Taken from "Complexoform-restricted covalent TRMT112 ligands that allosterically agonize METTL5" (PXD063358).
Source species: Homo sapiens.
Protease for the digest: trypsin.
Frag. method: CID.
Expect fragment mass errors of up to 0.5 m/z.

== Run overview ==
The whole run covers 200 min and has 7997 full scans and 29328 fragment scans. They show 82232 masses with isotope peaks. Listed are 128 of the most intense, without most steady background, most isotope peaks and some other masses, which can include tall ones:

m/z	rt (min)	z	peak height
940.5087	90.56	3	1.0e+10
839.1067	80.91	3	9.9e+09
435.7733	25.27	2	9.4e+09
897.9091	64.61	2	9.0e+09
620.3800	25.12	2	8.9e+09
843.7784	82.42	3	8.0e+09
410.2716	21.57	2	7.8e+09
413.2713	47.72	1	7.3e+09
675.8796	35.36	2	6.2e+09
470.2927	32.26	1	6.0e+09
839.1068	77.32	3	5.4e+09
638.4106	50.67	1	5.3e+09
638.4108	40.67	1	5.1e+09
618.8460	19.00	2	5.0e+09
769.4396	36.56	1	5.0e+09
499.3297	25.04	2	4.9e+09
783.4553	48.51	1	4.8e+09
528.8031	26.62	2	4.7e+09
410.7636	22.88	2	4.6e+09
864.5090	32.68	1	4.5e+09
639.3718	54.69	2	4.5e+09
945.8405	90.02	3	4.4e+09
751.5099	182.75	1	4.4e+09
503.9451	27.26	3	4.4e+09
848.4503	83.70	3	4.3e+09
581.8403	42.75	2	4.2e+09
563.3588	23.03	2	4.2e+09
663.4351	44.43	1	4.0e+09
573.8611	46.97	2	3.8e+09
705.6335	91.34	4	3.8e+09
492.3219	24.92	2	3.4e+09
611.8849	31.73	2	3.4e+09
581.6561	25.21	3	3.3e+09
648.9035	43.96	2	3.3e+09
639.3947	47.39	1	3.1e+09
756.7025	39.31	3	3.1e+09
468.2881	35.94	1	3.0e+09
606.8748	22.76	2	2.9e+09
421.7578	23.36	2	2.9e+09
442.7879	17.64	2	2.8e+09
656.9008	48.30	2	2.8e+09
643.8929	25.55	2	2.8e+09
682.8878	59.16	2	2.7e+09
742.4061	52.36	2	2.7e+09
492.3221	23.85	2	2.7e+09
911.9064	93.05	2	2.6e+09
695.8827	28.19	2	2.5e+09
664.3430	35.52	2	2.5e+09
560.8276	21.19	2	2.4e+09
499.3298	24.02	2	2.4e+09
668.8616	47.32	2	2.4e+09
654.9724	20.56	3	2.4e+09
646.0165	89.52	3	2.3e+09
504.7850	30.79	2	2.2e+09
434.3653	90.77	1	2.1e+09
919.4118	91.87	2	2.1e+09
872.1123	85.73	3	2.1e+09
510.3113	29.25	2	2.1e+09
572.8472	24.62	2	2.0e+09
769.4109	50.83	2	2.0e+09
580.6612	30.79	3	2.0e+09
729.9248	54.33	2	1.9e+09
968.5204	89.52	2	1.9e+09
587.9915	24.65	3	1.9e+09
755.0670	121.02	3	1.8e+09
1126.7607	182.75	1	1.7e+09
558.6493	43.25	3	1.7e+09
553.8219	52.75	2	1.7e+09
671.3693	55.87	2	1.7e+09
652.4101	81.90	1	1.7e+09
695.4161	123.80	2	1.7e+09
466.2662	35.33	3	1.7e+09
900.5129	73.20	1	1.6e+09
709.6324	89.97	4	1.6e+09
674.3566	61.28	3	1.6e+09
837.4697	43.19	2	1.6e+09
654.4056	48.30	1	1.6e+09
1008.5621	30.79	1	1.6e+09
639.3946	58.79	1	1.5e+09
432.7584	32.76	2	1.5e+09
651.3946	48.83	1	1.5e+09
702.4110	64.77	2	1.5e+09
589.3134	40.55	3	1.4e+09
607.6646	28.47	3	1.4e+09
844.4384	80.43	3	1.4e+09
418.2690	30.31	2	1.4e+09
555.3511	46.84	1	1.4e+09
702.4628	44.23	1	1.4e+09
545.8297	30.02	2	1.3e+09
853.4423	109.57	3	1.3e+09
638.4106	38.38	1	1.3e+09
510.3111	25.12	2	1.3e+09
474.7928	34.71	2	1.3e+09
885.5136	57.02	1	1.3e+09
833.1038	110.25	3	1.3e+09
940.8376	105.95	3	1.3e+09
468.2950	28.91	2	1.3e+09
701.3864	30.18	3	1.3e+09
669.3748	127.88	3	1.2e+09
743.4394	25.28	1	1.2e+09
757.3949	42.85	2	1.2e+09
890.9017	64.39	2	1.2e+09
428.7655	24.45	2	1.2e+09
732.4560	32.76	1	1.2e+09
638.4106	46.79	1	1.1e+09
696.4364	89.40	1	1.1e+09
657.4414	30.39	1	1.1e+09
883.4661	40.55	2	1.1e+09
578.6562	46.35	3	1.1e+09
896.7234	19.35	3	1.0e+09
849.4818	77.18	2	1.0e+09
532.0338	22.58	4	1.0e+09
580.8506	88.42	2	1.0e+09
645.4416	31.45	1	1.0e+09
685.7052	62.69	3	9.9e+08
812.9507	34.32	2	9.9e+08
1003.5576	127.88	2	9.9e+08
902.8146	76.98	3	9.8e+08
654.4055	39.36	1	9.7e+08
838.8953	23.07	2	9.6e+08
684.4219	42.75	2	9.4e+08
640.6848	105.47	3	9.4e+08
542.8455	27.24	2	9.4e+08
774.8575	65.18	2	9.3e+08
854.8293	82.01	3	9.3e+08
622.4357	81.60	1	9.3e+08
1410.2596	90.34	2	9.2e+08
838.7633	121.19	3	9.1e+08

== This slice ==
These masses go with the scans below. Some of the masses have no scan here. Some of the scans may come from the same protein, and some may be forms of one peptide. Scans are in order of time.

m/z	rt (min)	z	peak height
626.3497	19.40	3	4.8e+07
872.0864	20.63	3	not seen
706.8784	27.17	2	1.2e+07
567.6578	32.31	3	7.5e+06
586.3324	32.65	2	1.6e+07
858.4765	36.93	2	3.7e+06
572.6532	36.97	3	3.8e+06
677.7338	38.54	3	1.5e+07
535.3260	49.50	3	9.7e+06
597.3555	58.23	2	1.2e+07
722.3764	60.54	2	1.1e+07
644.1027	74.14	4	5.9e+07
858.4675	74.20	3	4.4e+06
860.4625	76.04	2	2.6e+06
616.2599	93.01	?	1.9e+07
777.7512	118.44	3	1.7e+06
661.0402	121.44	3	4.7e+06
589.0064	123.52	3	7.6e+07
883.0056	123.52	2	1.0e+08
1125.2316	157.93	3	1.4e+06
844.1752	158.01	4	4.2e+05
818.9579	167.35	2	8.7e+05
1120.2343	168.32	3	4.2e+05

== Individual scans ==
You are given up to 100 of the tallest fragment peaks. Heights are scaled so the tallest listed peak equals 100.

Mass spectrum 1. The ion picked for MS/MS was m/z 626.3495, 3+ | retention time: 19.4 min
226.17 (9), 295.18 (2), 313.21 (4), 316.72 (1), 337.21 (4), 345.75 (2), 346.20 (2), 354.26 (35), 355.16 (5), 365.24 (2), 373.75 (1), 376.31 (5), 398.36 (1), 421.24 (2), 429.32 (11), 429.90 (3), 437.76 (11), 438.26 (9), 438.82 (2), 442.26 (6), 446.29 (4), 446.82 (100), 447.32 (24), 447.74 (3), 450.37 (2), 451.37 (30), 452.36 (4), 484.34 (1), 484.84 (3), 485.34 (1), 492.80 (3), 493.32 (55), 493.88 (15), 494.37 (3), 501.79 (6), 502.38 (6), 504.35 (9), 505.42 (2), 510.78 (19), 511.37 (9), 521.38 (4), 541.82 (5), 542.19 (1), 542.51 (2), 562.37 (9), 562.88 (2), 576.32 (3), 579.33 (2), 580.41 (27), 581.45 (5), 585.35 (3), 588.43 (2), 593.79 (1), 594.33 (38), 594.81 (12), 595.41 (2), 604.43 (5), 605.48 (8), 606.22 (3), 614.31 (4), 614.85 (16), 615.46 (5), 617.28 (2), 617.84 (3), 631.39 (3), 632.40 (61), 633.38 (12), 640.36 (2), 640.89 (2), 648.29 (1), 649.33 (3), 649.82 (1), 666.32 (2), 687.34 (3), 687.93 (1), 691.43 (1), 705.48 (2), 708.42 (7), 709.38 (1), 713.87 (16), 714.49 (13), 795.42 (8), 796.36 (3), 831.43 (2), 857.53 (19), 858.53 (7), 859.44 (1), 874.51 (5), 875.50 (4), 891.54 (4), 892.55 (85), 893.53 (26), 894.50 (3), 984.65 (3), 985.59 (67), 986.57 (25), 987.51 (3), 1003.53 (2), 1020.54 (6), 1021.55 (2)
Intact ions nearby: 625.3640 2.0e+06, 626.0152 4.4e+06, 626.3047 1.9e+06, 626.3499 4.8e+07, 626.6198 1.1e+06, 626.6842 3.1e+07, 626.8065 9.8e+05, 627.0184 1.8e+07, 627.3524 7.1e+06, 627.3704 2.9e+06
Best candidate: [TMTpro]-AQQPQQPSQEK[TMTpro]
Estimated probability: 99%
Not ruled out: -
From: Conserved oligomeric Golgi complex subunit 1 (COG1, Q8WTW3)
Fragment assignments:
451.37	y1
226.17	y1²⁺
580.41	y2
708.42	y3
795.42	y4
892.55	y5
446.82	y5²⁺
1020.54	y6
510.78	y6²⁺
376.31	b1
504.35	b2
632.40	b3
857.53	b5
429.32	b5²⁺
985.59	b6
493.32	b6²⁺
541.82	b7²⁺
585.35	b8²⁺
713.87	b10²⁺
562.37	y2-H2O
874.51	y5-H2O
437.76	y5-H2O²⁺
604.43	a3
452.36	y1+i
505.42	b2+i
581.45	y2+i
633.38	b3+i
709.38	y3+i
796.36	y4+i
858.53	b5+i
893.53	y5+i
986.57	b6+i
1021.55	y6+i

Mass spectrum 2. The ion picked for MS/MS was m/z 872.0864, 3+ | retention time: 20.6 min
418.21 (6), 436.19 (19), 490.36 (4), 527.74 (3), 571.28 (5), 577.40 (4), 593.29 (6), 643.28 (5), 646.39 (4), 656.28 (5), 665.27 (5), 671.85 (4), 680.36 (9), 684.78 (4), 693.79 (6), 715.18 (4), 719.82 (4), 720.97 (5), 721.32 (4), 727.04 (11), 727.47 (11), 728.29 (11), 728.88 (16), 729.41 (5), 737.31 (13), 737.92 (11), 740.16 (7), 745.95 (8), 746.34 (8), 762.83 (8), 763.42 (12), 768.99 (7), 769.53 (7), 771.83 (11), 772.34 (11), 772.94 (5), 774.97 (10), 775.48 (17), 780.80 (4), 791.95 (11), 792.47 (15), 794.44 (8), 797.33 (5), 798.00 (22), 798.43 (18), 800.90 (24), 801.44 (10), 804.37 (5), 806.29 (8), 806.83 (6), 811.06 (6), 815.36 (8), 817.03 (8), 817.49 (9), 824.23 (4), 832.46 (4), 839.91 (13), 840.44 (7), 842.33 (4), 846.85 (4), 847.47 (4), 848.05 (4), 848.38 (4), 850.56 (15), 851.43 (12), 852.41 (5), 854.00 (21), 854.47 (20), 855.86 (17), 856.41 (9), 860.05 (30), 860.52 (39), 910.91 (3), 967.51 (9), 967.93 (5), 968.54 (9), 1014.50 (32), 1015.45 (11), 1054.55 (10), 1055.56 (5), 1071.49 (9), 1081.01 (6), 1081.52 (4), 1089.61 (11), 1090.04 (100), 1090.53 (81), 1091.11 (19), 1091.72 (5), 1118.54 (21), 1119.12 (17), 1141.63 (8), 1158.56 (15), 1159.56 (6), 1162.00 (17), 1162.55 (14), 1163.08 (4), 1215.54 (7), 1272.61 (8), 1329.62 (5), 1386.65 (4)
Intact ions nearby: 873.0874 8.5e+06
Best candidate: [TMTpro]-GGSSSGGGYGSGGGGSSSVK[TMTpro]GSSGE
Estimated probability: 99%
Not ruled out: -
From: Keratin, type II cytoskeletal 2 epidermal (KRT2, P35908) (or a close relative), a common contaminant
Fragment assignments:
436.19	y5
967.51	y7
1054.55	y8
1141.63	y9
671.85	y12²⁺
800.90	y16²⁺
910.91	y18²⁺
967.93	y20²⁺
593.29	b4
680.36	b5
794.44	b7
1014.50	b9
1071.49	b10
1158.56	b11
1215.54	b12
1272.61	b13
1329.62	b14
665.27	b14²⁺
1386.65	b15
693.79	b15²⁺
1090.04	b20²⁺
1162.00	b22²⁺
418.21	y5-H2O
763.42	y15-H2O²⁺
815.36	b18-H2O²⁺
737.31	b6 or b16²⁺
1015.45	b9+i
1055.56	y8+i
1159.56	b11+i

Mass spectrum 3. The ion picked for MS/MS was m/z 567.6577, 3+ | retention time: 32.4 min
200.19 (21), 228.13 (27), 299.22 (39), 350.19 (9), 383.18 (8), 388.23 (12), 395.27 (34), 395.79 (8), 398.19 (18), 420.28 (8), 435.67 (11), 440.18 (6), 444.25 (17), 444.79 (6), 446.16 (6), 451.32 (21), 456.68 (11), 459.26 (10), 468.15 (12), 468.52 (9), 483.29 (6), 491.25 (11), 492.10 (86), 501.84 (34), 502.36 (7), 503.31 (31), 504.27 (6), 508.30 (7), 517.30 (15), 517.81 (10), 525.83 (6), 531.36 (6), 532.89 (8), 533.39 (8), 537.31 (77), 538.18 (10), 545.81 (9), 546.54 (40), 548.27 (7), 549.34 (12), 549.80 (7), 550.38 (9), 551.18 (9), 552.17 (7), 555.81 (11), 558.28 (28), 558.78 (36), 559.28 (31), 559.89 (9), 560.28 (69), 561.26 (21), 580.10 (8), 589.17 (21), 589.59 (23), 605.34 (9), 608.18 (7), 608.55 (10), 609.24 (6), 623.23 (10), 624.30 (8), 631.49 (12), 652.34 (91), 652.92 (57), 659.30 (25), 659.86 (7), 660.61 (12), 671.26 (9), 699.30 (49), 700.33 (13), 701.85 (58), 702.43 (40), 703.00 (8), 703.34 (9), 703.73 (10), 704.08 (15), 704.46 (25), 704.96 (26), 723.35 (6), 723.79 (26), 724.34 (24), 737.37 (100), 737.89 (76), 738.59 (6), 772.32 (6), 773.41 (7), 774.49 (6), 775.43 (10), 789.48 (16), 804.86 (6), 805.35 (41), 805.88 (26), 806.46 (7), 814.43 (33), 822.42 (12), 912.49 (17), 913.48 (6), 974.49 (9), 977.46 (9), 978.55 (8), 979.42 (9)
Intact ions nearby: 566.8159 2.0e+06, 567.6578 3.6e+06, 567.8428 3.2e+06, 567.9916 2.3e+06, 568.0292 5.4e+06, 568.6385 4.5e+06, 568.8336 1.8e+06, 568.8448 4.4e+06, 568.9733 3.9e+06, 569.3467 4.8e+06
Best candidate: NIAVGK[TMTpro]DPLEGQR
Estimated probability: 99%
Not ruled out: -
From: AH receptor-interacting protein (AIP, O00170)
Fragment assignments:
699.30	y6
350.19	y6²⁺
814.43	y7
652.34	y9²⁺
701.85	y10²⁺
737.37	y11²⁺
492.10	y11³⁺
228.13	b2
299.22	b3
398.19	b4
444.25	b6²⁺
501.84	b7²⁺
200.19	a2
700.33	y6+i

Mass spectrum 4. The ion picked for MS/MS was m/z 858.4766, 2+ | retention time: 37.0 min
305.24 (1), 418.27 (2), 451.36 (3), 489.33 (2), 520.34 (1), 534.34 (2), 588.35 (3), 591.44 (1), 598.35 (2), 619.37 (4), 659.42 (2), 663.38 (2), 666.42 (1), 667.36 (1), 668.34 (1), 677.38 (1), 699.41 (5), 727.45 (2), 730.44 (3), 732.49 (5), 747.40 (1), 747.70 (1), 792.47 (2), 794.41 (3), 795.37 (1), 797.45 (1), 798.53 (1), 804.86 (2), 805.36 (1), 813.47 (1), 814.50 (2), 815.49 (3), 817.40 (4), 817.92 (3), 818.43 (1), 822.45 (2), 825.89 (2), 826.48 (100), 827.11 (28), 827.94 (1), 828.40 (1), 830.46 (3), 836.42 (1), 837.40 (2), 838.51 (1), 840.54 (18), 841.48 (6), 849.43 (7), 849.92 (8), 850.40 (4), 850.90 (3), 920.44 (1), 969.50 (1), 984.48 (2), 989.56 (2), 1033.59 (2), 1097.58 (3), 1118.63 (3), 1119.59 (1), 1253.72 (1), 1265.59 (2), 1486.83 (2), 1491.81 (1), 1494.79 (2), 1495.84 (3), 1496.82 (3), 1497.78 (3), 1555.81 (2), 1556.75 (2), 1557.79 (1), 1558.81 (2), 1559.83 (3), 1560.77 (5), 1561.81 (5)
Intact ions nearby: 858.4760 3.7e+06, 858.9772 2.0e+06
Best candidate: [TMTpro]-GTGVLQEEM[Oxidation]K[TMTpro]
Estimated probability: 90%
Not ruled out: -
From: Conserved oligomeric Golgi complex subunit 1 (COG1, Q8WTW3)
Fragment assignments:
451.36	y1
727.45	y3
1097.58	y6
619.37	b4
732.49	b5
989.56	b7
1118.63	b8
849.43	p-H2O²⁺
1119.59	b8+i

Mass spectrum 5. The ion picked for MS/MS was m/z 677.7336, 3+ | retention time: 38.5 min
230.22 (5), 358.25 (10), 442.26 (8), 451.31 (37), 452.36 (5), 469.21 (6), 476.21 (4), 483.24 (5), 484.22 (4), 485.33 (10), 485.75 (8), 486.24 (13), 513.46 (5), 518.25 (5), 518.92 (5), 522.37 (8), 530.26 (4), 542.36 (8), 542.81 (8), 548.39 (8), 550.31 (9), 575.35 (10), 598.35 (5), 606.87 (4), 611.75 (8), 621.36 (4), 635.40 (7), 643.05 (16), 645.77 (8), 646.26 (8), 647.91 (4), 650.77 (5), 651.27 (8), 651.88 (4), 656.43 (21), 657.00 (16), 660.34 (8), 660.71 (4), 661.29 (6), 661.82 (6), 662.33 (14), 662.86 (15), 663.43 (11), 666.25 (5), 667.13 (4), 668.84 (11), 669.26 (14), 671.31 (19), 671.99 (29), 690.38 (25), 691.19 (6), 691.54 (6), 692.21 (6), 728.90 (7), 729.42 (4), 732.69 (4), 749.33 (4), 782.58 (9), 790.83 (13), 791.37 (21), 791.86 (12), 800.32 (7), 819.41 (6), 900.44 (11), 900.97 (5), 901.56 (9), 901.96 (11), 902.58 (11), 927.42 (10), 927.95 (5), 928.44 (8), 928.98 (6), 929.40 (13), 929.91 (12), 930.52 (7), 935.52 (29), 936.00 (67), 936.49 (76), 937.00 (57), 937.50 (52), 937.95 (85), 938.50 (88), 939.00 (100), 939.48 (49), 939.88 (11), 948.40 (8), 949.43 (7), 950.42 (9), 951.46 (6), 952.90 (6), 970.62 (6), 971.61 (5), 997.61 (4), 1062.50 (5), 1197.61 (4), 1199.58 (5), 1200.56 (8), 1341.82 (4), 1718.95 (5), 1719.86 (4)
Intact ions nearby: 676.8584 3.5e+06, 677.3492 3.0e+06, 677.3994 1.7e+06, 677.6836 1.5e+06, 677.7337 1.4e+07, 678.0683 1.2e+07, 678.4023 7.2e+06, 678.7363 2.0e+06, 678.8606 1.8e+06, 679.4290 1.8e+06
Best candidate: [TMTpro]-GNVDEELSK[TMTpro]K[TMTpro]
Estimated probability: 90%
Not ruled out: -
From: Protein phosphatase inhibitor 2 (PPP1R2, P41236)
Fragment assignments:
451.31	y1
970.62	y3
485.75	y3²⁺
542.36	y4²⁺
606.87	y5²⁺
1341.82	y6
671.31	y6²⁺
728.90	y7²⁺
476.21	b2
575.35	b3
690.38	b4
819.41	b5
948.40	b6
790.83	b9²⁺
522.37	b7-H2O²⁺
662.33	a4 or y6-H2O²⁺
452.36	y1+i
691.19	b4+i
971.61	y3+i

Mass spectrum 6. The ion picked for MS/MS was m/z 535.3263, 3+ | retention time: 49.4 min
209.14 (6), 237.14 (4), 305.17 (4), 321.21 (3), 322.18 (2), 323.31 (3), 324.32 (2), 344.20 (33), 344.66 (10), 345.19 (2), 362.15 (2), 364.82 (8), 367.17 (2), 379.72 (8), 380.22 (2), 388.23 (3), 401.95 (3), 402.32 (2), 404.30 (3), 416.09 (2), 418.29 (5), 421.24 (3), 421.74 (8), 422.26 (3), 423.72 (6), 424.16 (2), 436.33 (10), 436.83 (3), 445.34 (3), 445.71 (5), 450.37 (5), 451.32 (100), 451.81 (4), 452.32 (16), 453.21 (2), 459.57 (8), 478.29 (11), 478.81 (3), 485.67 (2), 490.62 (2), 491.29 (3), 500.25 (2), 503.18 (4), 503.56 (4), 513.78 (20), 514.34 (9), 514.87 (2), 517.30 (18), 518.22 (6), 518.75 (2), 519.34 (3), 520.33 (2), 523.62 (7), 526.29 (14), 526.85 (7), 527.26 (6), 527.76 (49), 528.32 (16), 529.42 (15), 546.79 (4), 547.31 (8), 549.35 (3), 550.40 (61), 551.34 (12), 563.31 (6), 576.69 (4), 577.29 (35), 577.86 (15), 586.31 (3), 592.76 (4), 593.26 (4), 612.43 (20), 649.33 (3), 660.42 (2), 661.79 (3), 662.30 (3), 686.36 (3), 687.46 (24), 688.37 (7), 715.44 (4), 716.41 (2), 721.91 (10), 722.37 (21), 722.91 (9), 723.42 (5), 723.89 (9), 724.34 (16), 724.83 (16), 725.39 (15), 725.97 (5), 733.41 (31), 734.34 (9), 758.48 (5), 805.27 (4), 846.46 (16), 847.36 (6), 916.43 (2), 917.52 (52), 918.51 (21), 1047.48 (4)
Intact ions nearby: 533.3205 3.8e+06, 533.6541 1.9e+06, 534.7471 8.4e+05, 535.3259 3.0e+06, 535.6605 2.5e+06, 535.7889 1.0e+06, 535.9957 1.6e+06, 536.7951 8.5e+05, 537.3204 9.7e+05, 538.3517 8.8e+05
Best candidate: [TMTpro]-LQ[Deamidated]GEIAHVK[TMTpro]
Estimated probability: 98%
Not ruled out: -
From: Keratin, type II cytoskeletal 2 epidermal (KRT2, P35908) (or a close relative), a common contaminant
Fragment assignments:
451.32	y1
550.40	y2
687.46	y3
344.20	y3²⁺
758.48	y4
379.72	y4²⁺
436.33	y5²⁺
418.29	b1
547.31	b2
733.41	b4
846.46	b5
917.52	b6
527.76	b7²⁺
577.29	b8²⁺
586.31	b3-H2O
715.44	b4-H2O
551.34	y2+i
688.37	y3+i
734.34	b4+i
847.36	b5+i
918.51	b6+i

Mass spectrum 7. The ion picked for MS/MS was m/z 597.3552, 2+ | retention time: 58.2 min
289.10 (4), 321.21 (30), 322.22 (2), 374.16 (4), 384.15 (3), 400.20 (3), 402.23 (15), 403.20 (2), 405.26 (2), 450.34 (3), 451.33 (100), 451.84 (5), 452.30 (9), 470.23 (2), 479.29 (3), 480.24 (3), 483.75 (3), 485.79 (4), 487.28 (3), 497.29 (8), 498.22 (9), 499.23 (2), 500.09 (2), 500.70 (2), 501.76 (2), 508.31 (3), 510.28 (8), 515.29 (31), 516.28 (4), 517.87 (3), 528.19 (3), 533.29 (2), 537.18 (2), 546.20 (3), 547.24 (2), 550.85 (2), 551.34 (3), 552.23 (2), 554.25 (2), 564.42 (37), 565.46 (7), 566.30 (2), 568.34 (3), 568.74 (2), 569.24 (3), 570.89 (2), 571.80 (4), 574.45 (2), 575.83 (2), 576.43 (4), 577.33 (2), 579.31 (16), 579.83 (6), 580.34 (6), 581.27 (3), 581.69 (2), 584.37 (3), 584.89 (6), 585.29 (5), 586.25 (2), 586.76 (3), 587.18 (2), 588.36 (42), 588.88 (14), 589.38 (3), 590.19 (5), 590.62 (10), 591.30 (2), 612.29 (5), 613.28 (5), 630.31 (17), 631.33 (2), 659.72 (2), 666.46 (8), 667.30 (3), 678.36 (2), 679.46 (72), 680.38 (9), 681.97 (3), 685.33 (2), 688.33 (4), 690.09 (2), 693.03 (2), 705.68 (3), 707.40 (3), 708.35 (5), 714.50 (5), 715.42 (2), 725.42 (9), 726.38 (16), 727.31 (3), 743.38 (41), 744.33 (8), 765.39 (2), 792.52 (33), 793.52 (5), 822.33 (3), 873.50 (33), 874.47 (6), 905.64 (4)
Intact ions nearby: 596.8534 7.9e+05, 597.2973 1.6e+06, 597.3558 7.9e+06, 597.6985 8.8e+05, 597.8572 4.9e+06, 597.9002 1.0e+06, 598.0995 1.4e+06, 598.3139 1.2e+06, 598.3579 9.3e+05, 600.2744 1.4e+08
Best candidate: SSNLLDLK[TMTpro]
Estimated probability: 99%
Not ruled out: -
From: Histone-arginine methyltransferase CARM1 (CARM1, Q86X55)
Fragment assignments:
451.33	y1
564.42	y2
679.46	y3
792.52	y4
905.64	y5
510.28	y6²⁺
289.10	b3
402.23	b4
515.29	b5
630.31	b6
743.38	b7
497.29	b5-H2O
498.22	b5-NH3
612.29	b6-H2O
613.28	b6-NH3
725.42	b7-H2O
726.38	b7-NH3
588.36	p-H2O²⁺
403.20	b4+i
499.23	b5-NH3+i
516.28	b5+i
565.46	y2+i
631.33	b6+i
680.38	y3+i
727.31	b7-NH3+i
744.33	b7+i
793.52	y4+i

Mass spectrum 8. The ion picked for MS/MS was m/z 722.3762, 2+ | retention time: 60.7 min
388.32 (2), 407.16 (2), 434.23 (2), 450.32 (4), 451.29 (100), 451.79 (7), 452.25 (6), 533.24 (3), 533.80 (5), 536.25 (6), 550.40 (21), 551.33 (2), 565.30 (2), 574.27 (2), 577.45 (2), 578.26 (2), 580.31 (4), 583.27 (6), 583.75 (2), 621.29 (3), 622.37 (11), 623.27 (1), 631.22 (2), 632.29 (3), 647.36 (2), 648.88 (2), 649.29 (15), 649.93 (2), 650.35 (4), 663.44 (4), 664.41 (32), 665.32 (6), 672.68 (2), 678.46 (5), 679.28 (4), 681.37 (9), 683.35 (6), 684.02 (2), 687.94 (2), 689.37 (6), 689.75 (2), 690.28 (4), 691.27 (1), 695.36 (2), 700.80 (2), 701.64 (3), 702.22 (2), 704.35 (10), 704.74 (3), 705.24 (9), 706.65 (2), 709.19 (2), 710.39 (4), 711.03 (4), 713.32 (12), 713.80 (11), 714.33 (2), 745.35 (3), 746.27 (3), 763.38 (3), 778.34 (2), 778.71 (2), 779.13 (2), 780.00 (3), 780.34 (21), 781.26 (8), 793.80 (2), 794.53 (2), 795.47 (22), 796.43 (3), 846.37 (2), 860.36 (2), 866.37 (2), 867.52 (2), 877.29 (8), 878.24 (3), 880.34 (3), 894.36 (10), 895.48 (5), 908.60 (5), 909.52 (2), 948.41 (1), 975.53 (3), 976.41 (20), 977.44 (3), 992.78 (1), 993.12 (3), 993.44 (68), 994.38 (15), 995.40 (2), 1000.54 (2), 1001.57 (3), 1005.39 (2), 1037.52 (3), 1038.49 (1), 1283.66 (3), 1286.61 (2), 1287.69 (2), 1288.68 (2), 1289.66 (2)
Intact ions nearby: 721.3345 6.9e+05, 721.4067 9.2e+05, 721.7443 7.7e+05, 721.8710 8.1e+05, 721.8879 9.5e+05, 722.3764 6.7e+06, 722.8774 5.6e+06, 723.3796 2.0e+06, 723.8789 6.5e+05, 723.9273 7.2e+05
Best candidate: DYQELMNVK[TMTpro]
Estimated probability: 99%
Not ruled out: -
From: Keratin, type II cytoskeletal 2 epidermal (KRT2, P35908) (or a close relative), a common contaminant
Fragment assignments:
451.29	y1
550.40	y2
664.41	y3
795.47	y4
908.60	y5
1037.52	y6
536.25	b4
649.29	b5
780.34	b6
894.36	b7
993.44	b8
631.22	b5-H2O
632.29	b5-NH3
763.38	b6-NH3
877.29	b7-NH3
976.41	b8-NH3
621.29	a5
713.32	p-H2O²⁺
551.33	y2+i
665.32	y3+i
781.26	b6+i
796.43	y4+i
878.24	b7-NH3+i
895.48	b7+i
909.52	y5+i
977.44	b8-NH3+i
994.38	b8+i
1038.49	y6+i

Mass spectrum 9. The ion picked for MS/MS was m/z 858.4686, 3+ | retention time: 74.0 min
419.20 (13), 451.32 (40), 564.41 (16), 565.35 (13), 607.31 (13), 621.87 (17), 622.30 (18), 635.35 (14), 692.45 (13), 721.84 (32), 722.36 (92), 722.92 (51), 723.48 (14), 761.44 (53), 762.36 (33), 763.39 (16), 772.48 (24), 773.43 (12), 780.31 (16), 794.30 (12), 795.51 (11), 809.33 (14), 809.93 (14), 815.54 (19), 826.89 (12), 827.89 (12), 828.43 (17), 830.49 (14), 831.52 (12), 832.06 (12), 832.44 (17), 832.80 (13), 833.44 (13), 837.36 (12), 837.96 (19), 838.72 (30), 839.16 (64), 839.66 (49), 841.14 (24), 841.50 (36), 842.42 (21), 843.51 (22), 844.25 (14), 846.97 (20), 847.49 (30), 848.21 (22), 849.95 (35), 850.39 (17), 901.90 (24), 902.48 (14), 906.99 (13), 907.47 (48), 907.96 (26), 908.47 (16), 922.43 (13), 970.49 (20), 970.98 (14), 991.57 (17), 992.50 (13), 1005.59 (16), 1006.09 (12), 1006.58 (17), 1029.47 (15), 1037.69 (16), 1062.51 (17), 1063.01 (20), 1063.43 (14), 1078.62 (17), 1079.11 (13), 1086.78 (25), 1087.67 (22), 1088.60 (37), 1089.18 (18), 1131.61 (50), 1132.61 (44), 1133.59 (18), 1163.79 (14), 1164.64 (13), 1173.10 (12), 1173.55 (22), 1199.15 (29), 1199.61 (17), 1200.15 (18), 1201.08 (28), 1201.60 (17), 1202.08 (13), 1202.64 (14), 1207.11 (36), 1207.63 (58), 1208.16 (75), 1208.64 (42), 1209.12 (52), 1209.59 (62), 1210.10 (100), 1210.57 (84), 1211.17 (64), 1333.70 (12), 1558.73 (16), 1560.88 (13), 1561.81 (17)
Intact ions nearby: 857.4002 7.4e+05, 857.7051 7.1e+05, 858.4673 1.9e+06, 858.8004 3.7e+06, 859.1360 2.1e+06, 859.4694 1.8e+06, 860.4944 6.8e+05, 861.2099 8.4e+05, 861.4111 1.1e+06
Best candidate: [TMTpro]-NVQDAIADAEQRGEHALK[TMTpro]
Estimated probability: 90%
Not ruled out: -
From: Keratin, type II cytoskeletal 2 epidermal (KRT2, P35908) (or a close relative), a common contaminant
Fragment assignments:
451.32	y1
564.41	y2
635.35	y3
772.48	y4
722.36	y10²⁺
907.47	y14²⁺
419.20	b1
761.44	b4
832.44	b5
1131.61	b8
1005.59	b16²⁺
762.36	b4+i
773.43	y4+i
1132.61	b8+i

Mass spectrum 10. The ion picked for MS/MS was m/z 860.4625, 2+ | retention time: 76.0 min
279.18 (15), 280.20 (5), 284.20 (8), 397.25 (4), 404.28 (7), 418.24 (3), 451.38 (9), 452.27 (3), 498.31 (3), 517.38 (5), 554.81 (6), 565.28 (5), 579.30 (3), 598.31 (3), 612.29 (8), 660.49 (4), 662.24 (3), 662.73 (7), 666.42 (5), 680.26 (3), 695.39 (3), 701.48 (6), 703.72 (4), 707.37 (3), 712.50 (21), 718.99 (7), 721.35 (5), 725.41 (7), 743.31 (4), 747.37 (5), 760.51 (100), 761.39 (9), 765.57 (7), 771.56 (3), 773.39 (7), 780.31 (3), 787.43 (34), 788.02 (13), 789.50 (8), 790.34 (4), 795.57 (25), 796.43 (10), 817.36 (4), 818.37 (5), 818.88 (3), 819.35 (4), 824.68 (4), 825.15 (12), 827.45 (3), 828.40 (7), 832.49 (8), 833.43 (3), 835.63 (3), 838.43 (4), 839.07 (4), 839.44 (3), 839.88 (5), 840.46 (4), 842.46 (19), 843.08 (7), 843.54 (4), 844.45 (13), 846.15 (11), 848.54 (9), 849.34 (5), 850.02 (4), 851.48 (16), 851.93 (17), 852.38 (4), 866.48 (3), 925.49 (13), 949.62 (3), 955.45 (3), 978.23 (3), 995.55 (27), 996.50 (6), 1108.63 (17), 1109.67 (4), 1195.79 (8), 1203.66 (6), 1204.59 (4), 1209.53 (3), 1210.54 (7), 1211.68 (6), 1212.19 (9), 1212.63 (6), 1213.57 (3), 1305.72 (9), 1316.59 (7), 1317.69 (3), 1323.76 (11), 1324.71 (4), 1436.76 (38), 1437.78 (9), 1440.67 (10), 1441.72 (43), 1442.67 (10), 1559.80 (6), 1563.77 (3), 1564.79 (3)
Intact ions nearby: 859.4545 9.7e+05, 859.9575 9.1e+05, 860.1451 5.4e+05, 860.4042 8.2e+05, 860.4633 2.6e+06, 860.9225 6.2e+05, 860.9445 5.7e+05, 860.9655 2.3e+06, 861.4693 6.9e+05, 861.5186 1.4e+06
Best candidate: [TMTpro]-VLYDAEISQIHQ
Estimated probability: 99%
Not ruled out: -
From: Keratin, type II cytoskeletal 2 epidermal (KRT2, P35908) (or a close relative), a common contaminant
Fragment assignments:
284.20	y2
397.25	y3
612.29	y5
725.41	y6
925.49	y8
1203.66	y10
1316.59	y11
404.28	b1
517.38	b2
795.57	b4
866.48	b5
995.55	b6
1108.63	b7
1195.79	b8
1323.76	b9
1436.76	b10
787.43	b11²⁺
707.37	y6-H2O
848.54	b5-H2O
1305.72	b9-H2O
838.43	a5
851.48	p-H2O²⁺
796.43	b4+i
996.50	b6+i
1109.67	b7+i
1204.59	y10+i
1317.69	y11+i
1324.71	b9+i
1437.78	b10+i

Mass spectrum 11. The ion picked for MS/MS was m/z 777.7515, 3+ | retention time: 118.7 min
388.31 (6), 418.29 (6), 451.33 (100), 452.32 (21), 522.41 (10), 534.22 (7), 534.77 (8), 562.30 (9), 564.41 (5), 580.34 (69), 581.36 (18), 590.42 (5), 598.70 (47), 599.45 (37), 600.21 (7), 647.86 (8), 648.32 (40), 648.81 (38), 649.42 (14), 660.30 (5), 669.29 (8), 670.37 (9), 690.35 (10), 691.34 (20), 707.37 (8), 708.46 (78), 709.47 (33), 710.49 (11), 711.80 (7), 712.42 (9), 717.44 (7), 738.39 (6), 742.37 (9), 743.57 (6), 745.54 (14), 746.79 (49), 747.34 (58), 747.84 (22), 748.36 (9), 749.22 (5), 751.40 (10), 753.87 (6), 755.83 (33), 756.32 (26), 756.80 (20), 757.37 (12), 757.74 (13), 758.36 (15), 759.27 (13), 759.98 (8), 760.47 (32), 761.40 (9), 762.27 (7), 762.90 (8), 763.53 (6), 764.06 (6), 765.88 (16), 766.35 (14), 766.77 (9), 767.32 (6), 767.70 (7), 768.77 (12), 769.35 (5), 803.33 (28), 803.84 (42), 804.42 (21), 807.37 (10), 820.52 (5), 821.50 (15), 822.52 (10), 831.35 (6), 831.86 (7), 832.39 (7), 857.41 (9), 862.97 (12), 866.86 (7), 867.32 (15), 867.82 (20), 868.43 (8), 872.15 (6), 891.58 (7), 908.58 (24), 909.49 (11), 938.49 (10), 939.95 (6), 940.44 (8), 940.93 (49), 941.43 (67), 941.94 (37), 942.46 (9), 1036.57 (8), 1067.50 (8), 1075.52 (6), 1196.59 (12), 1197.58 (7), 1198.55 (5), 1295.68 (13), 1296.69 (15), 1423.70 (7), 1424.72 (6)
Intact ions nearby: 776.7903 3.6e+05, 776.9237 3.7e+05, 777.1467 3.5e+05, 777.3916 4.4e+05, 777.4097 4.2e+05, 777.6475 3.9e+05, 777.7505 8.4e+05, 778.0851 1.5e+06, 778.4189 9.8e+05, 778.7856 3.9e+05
Best candidate: [TMTpro]-LLEM[Oxidation]MEEVQSLQEK[TMTpro]
Estimated probability: 90%
Not ruled out: [TMTpro]-LLEMM[Oxidation]EEVQSLQEK[TMTpro] (confidence 5%)
From: Myotubularin-related protein 12 (MTMR12, Q9C0I1)
Fragment assignments, taking the likeliest candidate:
451.33	y1
580.34	y2
708.46	y3
821.50	y4
908.58	y5
1036.57	y6
762.90	y10²⁺
418.29	b1
660.30	b3
807.37	b4
938.49	b5
1067.50	b6
1196.59	b7
598.70	b7²⁺
1295.68	b8
648.32	b8²⁺
1423.70	b9
712.42	b9²⁺
755.83	b10²⁺
941.43	b13²⁺
562.30	y2-H2O
690.35	y3-H2O
691.34	y3-NH3
891.58	y5-NH3
746.79	b10-H2O²⁺
452.32	y1+i
581.36	y2+i
709.47	y3+i
822.52	y4+i
909.49	y5+i
1197.58	b7+i
1424.72	b9+i

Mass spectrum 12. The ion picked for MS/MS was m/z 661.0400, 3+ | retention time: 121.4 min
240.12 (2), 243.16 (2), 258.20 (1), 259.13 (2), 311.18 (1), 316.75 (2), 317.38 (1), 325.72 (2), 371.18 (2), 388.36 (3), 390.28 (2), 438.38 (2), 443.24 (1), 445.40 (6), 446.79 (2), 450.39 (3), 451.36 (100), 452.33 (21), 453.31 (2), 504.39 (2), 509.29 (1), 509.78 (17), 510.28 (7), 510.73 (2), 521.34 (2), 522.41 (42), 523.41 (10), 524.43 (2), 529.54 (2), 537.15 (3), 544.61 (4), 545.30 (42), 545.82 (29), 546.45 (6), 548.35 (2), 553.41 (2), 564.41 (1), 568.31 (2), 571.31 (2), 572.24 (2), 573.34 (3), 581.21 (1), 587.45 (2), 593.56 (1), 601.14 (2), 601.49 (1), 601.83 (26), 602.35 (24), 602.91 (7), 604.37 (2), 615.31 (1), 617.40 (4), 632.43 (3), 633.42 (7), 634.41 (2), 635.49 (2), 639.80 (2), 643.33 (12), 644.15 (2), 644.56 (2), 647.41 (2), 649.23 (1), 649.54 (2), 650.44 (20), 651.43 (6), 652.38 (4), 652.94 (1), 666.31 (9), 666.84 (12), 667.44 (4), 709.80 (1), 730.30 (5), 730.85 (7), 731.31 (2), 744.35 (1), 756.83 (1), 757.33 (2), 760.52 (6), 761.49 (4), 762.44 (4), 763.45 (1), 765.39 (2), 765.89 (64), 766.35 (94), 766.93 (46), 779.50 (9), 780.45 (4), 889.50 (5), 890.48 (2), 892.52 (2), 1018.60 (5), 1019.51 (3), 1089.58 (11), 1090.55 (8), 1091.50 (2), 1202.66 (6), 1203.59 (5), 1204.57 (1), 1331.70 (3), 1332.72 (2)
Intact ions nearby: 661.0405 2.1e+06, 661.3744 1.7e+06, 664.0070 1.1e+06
Best candidate: [TMTpro]-LNDLEEALQ[Deamidated]QAK[TMTpro]
Estimated probability: 98%
Not ruled out: -
From: Keratin, type II cytoskeletal 2 epidermal (KRT2, P35908) (or a close relative), a common contaminant
Fragment assignments:
451.36	y1
522.41	y2
650.44	y3
779.50	y4
647.41	b3
760.52	b4
889.50	b5
1018.60	b6
509.78	b6²⁺
1089.58	b7
545.30	b7²⁺
1202.66	b8
601.83	b8²⁺
1331.70	b9
666.84	b9²⁺
766.35	b11²⁺
632.43	y3-H2O
633.42	y3-NH3
762.44	y4-NH3
452.33	y1+i
523.41	y2+i
634.41	y3-NH3+i
651.43	y3+i
763.45	y4-NH3+i
780.45	y4+i
890.48	b5+i
1019.51	b6+i
1090.55	b7+i
1203.59	b8+i
1332.72	b9+i

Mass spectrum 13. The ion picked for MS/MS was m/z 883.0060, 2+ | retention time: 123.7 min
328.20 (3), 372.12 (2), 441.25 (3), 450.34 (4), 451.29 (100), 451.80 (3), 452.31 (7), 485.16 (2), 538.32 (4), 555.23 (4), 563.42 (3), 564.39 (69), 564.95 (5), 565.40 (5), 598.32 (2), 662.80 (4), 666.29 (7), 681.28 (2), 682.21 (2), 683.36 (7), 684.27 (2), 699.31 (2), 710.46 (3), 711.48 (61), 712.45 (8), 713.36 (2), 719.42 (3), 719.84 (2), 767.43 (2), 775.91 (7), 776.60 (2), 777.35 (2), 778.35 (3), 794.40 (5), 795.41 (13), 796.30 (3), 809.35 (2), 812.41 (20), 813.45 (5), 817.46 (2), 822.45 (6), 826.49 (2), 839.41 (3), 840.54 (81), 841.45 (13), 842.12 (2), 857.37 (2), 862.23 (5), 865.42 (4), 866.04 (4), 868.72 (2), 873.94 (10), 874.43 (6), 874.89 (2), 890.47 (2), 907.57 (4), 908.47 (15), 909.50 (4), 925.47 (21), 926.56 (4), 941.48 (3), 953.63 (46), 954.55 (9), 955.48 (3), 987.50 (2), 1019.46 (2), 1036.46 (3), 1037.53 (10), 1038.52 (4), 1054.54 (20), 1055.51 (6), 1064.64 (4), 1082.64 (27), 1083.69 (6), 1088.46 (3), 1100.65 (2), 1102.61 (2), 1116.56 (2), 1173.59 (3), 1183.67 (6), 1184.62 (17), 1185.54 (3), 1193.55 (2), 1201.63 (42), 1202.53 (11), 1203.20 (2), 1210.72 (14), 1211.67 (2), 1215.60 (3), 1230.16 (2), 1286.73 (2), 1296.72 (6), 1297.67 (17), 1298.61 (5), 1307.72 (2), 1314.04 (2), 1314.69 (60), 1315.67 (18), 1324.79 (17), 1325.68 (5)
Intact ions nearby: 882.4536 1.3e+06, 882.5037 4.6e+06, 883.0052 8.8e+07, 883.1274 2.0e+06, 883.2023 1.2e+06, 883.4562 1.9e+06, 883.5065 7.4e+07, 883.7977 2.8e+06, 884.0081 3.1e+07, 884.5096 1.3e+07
Best candidate: VDLLNQEIEFLK[TMTpro]
Estimated probability: 99%
Not ruled out: -
From: Keratin, type II cytoskeletal 2 epidermal (KRT2, P35908) (or a close relative), a common contaminant
Fragment assignments:
451.29	y1
564.39	y2
711.48	y3
840.54	y4
953.63	y5
1082.64	y6
1210.72	y7
1324.79	y8
719.42	y9²⁺
775.91	y10²⁺
328.20	b3
441.25	b4
555.23	b5
683.36	b6
812.41	b7
925.47	b8
1054.54	b9
1201.63	b10
1314.69	b11
1064.64	y6-H2O
1307.72	y8-NH3
538.32	b5-NH3
666.29	b6-NH3
794.40	b7-H2O
795.41	b7-NH3
907.57	b8-H2O
908.47	b8-NH3
1036.46	b9-H2O
1037.53	b9-NH3
1183.67	b10-H2O
1184.62	b10-NH3
1296.72	b11-H2O
1297.67	b11-NH3
1173.59	a10
1286.73	a11
873.94	p-H2O²⁺
684.27	b6+i
712.45	y3+i
796.30	b7-NH3+i
813.45	b7+i
841.45	y4+i
909.50	b8-NH3+i
926.56	b8+i
954.55	y5+i
1038.52	b9-NH3+i
1055.51	b9+i
1083.69	y6+i
1185.54	b10-NH3+i
1202.53	b10+i
1211.67	y7+i
1298.61	b11-NH3+i
1315.67	b11+i
1325.68	y8+i

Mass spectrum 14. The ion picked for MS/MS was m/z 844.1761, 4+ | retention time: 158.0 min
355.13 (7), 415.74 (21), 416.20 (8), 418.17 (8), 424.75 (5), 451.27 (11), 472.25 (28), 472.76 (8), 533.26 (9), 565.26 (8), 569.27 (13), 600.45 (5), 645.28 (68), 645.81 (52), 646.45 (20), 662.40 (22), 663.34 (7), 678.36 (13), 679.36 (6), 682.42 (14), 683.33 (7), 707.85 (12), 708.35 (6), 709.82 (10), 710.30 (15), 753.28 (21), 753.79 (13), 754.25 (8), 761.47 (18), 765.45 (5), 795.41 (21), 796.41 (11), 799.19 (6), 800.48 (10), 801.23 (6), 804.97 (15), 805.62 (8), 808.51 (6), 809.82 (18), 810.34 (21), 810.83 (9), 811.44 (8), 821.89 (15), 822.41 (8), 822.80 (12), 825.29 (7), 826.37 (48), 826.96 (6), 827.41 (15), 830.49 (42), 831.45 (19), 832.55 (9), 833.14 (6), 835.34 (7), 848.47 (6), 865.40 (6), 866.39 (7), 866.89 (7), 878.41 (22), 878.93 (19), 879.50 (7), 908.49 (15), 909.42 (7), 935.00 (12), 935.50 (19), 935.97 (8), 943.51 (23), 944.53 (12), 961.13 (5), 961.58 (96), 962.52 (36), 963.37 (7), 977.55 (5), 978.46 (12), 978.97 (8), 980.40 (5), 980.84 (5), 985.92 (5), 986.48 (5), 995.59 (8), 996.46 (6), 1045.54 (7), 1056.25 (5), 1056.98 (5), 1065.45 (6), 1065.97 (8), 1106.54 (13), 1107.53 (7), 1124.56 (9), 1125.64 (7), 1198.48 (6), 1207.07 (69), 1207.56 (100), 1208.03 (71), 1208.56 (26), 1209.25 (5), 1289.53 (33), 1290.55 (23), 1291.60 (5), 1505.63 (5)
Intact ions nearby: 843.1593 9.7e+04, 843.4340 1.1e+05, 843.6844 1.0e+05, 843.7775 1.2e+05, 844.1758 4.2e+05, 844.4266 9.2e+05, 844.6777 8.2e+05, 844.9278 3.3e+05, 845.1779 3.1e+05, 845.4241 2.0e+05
Best candidate: [TMTpro]-VEEVSLPEQVDIIISEPM[Oxidation]GYM[Oxidation]LFNER
Estimated probability: 99%
Not ruled out: -
From: Histone-arginine methyltransferase CARM1 (CARM1, Q86X55)
Fragment assignments:
418.17	y3
565.26	y4
678.36	y5
825.29	y6
1045.54	y8
1289.53	y10
645.28	y10²⁺
709.82	y11²⁺
1505.63	y12
810.34	y13²⁺
866.39	y14²⁺
980.40	y16²⁺
1207.56	y20²⁺
533.26	b2
662.40	b3
761.47	b4
848.47	b5
961.58	b6
878.41	b13²⁺
935.50	b14²⁺
978.46	b15²⁺
830.49	b5-H2O
943.51	b6-H2O
663.34	b3+i
679.36	y5+i
831.45	b5-H2O+i
944.53	b6-H2O+i
962.52	b6+i
1290.55	y10+i

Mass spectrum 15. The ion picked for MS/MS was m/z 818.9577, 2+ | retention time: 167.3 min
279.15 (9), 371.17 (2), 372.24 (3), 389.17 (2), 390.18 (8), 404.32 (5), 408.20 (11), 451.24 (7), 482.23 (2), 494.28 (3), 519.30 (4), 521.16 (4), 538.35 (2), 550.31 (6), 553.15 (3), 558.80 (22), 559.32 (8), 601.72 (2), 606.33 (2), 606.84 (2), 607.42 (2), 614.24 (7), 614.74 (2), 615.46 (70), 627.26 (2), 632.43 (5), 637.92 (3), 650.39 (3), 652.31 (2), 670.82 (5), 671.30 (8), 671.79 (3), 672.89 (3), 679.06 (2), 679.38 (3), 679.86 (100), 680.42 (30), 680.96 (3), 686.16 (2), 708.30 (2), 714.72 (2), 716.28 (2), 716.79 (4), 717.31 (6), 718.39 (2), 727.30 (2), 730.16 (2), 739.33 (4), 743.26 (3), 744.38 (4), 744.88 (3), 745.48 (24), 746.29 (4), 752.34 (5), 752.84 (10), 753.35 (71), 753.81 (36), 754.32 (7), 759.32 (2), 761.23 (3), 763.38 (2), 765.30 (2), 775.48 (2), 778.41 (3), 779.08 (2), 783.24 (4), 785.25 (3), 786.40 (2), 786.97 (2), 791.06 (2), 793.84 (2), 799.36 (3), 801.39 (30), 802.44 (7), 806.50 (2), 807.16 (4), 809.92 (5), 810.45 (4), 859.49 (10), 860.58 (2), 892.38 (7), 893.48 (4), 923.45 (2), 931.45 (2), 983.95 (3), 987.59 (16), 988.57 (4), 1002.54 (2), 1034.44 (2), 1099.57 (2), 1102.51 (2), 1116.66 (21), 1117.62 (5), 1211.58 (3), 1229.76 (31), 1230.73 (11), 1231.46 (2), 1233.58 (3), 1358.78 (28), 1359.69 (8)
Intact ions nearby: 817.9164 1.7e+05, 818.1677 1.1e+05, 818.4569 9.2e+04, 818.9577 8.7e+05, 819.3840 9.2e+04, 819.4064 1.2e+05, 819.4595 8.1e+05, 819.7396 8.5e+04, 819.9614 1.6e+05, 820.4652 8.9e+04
Best candidate: [TMTpro]-VDLLNQEIEFL
Estimated probability: 99%
Not ruled out: -
From: Keratin, type II cytoskeletal 2 epidermal (KRT2, P35908) (or a close relative), a common contaminant
Fragment assignments:
279.15	y2
408.20	y3
521.16	y4
650.39	y5
778.41	y6
892.38	y7
1233.58	y10
404.32	b1
519.30	b2
745.48	b4
859.49	b5
987.59	b6
1116.66	b7
1229.76	b8
1358.78	b9
390.18	y3-H2O
809.92	p-H2O²⁺
746.29	b4+i
860.58	b5+i
893.48	y7+i
1117.62	b7+i
1230.73	b8+i
1359.69	b9+i

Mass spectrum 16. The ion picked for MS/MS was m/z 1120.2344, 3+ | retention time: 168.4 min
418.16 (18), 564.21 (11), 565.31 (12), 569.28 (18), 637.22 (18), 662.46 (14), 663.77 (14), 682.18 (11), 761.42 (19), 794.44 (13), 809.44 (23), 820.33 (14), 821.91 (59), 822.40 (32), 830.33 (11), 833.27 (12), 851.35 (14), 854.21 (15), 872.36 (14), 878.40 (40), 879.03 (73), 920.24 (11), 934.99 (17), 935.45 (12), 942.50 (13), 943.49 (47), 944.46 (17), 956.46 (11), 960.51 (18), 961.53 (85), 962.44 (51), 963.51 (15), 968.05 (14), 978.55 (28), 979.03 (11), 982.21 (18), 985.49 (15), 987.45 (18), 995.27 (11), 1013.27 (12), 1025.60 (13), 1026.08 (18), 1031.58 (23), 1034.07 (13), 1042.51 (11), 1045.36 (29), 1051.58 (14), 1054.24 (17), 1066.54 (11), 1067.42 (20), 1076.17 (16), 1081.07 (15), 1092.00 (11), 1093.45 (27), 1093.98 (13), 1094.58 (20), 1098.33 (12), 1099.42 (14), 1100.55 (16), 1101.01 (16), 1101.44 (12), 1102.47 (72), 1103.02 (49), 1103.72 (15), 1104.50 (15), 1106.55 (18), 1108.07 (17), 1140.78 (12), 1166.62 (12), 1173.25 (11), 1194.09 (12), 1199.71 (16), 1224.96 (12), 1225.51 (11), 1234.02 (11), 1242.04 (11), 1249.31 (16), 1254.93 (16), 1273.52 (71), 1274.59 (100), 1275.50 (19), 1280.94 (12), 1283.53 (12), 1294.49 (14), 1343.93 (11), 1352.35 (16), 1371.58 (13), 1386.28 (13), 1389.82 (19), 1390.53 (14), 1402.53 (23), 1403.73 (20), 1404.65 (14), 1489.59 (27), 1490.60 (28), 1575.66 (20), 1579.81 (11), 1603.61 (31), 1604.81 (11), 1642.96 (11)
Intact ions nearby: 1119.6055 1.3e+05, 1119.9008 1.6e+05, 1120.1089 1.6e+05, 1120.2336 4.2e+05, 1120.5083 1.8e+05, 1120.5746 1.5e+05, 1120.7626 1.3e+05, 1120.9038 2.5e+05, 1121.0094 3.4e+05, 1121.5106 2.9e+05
Best candidate: [TMTpro]-VEEVSLPEQVDIIISEPM[Oxidation]GYMLFNER with an M+1 precursor
Estimated probability: 70%
Not ruled out: [TMTpro]-VEEVSLPEQVDIIISEPMGYM[Oxidation]LFNER with an M+1 precursor (confidence 20%)
From: Histone-arginine methyltransferase CARM1 (CARM1, Q86X55)
Fragment assignments, taking the likeliest candidate:
418.16	y3
565.31	y4
809.44	y6
1273.52	y10
1402.53	y11
1489.59	y12
761.42	b4
961.53	b6
821.91	b12²⁺
878.40	b13²⁺
934.99	b14²⁺
978.55	b15²⁺
943.49	b6-H2O
944.46	b6-H2O+i
962.44	b6+i
1403.73	y11+i
1490.60	y12+i

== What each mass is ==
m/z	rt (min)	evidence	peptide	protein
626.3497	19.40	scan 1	[TMTpro]-AQQPQQPSQEK[TMTpro]	COG1
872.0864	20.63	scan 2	[TMTpro]-GGSSSGGGYGSGGGGSSSVK[TMTpro]GSSGE	KRT2 (or a close relative), a contaminant
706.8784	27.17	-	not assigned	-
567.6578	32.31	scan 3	NIAVGK[TMTpro]DPLEGQR	AIP
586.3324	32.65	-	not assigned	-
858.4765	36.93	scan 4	[TMTpro]-GTGVLQEEM[Oxidation]K[TMTpro]	COG1
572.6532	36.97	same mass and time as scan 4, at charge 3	[TMTpro]-GTGVLQEEM[Oxidation]K[TMTpro]	COG1
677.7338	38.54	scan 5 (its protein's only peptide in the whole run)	[TMTpro]-GNVDEELSK[TMTpro]K[TMTpro]	PPP1R2 (rests on one peptide)
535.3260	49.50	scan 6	[TMTpro]-LQ[Deamidated]GEIAHVK[TMTpro]	KRT2 (or a close relative), a contaminant
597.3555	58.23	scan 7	SSNLLDLK[TMTpro]	CARM1
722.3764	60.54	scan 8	DYQELMNVK[TMTpro]	KRT2 (or a close relative), a contaminant
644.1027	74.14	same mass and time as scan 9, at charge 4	[TMTpro]-NVQDAIADAEQRGEHALK[TMTpro]	KRT2 (or a close relative), a contaminant
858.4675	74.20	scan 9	[TMTpro]-NVQDAIADAEQRGEHALK[TMTpro]	KRT2 (or a close relative), a contaminant
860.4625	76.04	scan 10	[TMTpro]-VLYDAEISQIHQ	KRT2 (or a close relative), a contaminant
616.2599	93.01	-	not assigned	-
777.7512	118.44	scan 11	[TMTpro]-LLEM[Oxidation]MEEVQSLQEK[TMTpro] (site uncertain)	MTMR12
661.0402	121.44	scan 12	[TMTpro]-LNDLEEALQ[Deamidated]QAK[TMTpro]	KRT2 (or a close relative), a contaminant
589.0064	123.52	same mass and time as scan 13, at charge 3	VDLLNQEIEFLK[TMTpro]	KRT2 (or a close relative), a contaminant
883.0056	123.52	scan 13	VDLLNQEIEFLK[TMTpro]	KRT2 (or a close relative), a contaminant
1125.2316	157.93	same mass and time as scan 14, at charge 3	[TMTpro]-VEEVSLPEQVDIIISEPM[Oxidation]GYM[Oxidation]LFNER	CARM1
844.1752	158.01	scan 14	[TMTpro]-VEEVSLPEQVDIIISEPM[Oxidation]GYM[Oxidation]LFNER	CARM1
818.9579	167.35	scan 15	[TMTpro]-VDLLNQEIEFL	KRT2 (or a close relative), a contaminant
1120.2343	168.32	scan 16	[TMTpro]-VEEVSLPEQVDIIISEPM[Oxidation]GYMLFNER with an M+1 precursor (site uncertain)	CARM1

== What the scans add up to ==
- Scans 1 and 4: 2 peptides of Conserved oligomeric Golgi complex subunit 1 (COG1, Q8WTW3). These scans cover residues 103-113 and 307-316 of its 980 residues.
- Scans 2, 6, 8, 9, 10, 12, 13 and 15: 8 peptides of Keratin, type II cytoskeletal 2 epidermal (KRT2, P35908), a common contaminant. These scans cover residues 303-326, 406-414, 419-436, 442-453, 462-470 and 604-628 of its 639 residues. 1 of the peptides could also come from a close relative.
- Scans 7, 14 and 16: 2 peptides of Histone-arginine methyltransferase CARM1 (CARM1, Q86X55). These scans cover residues 242-267 and 463-470 of its 608 residues.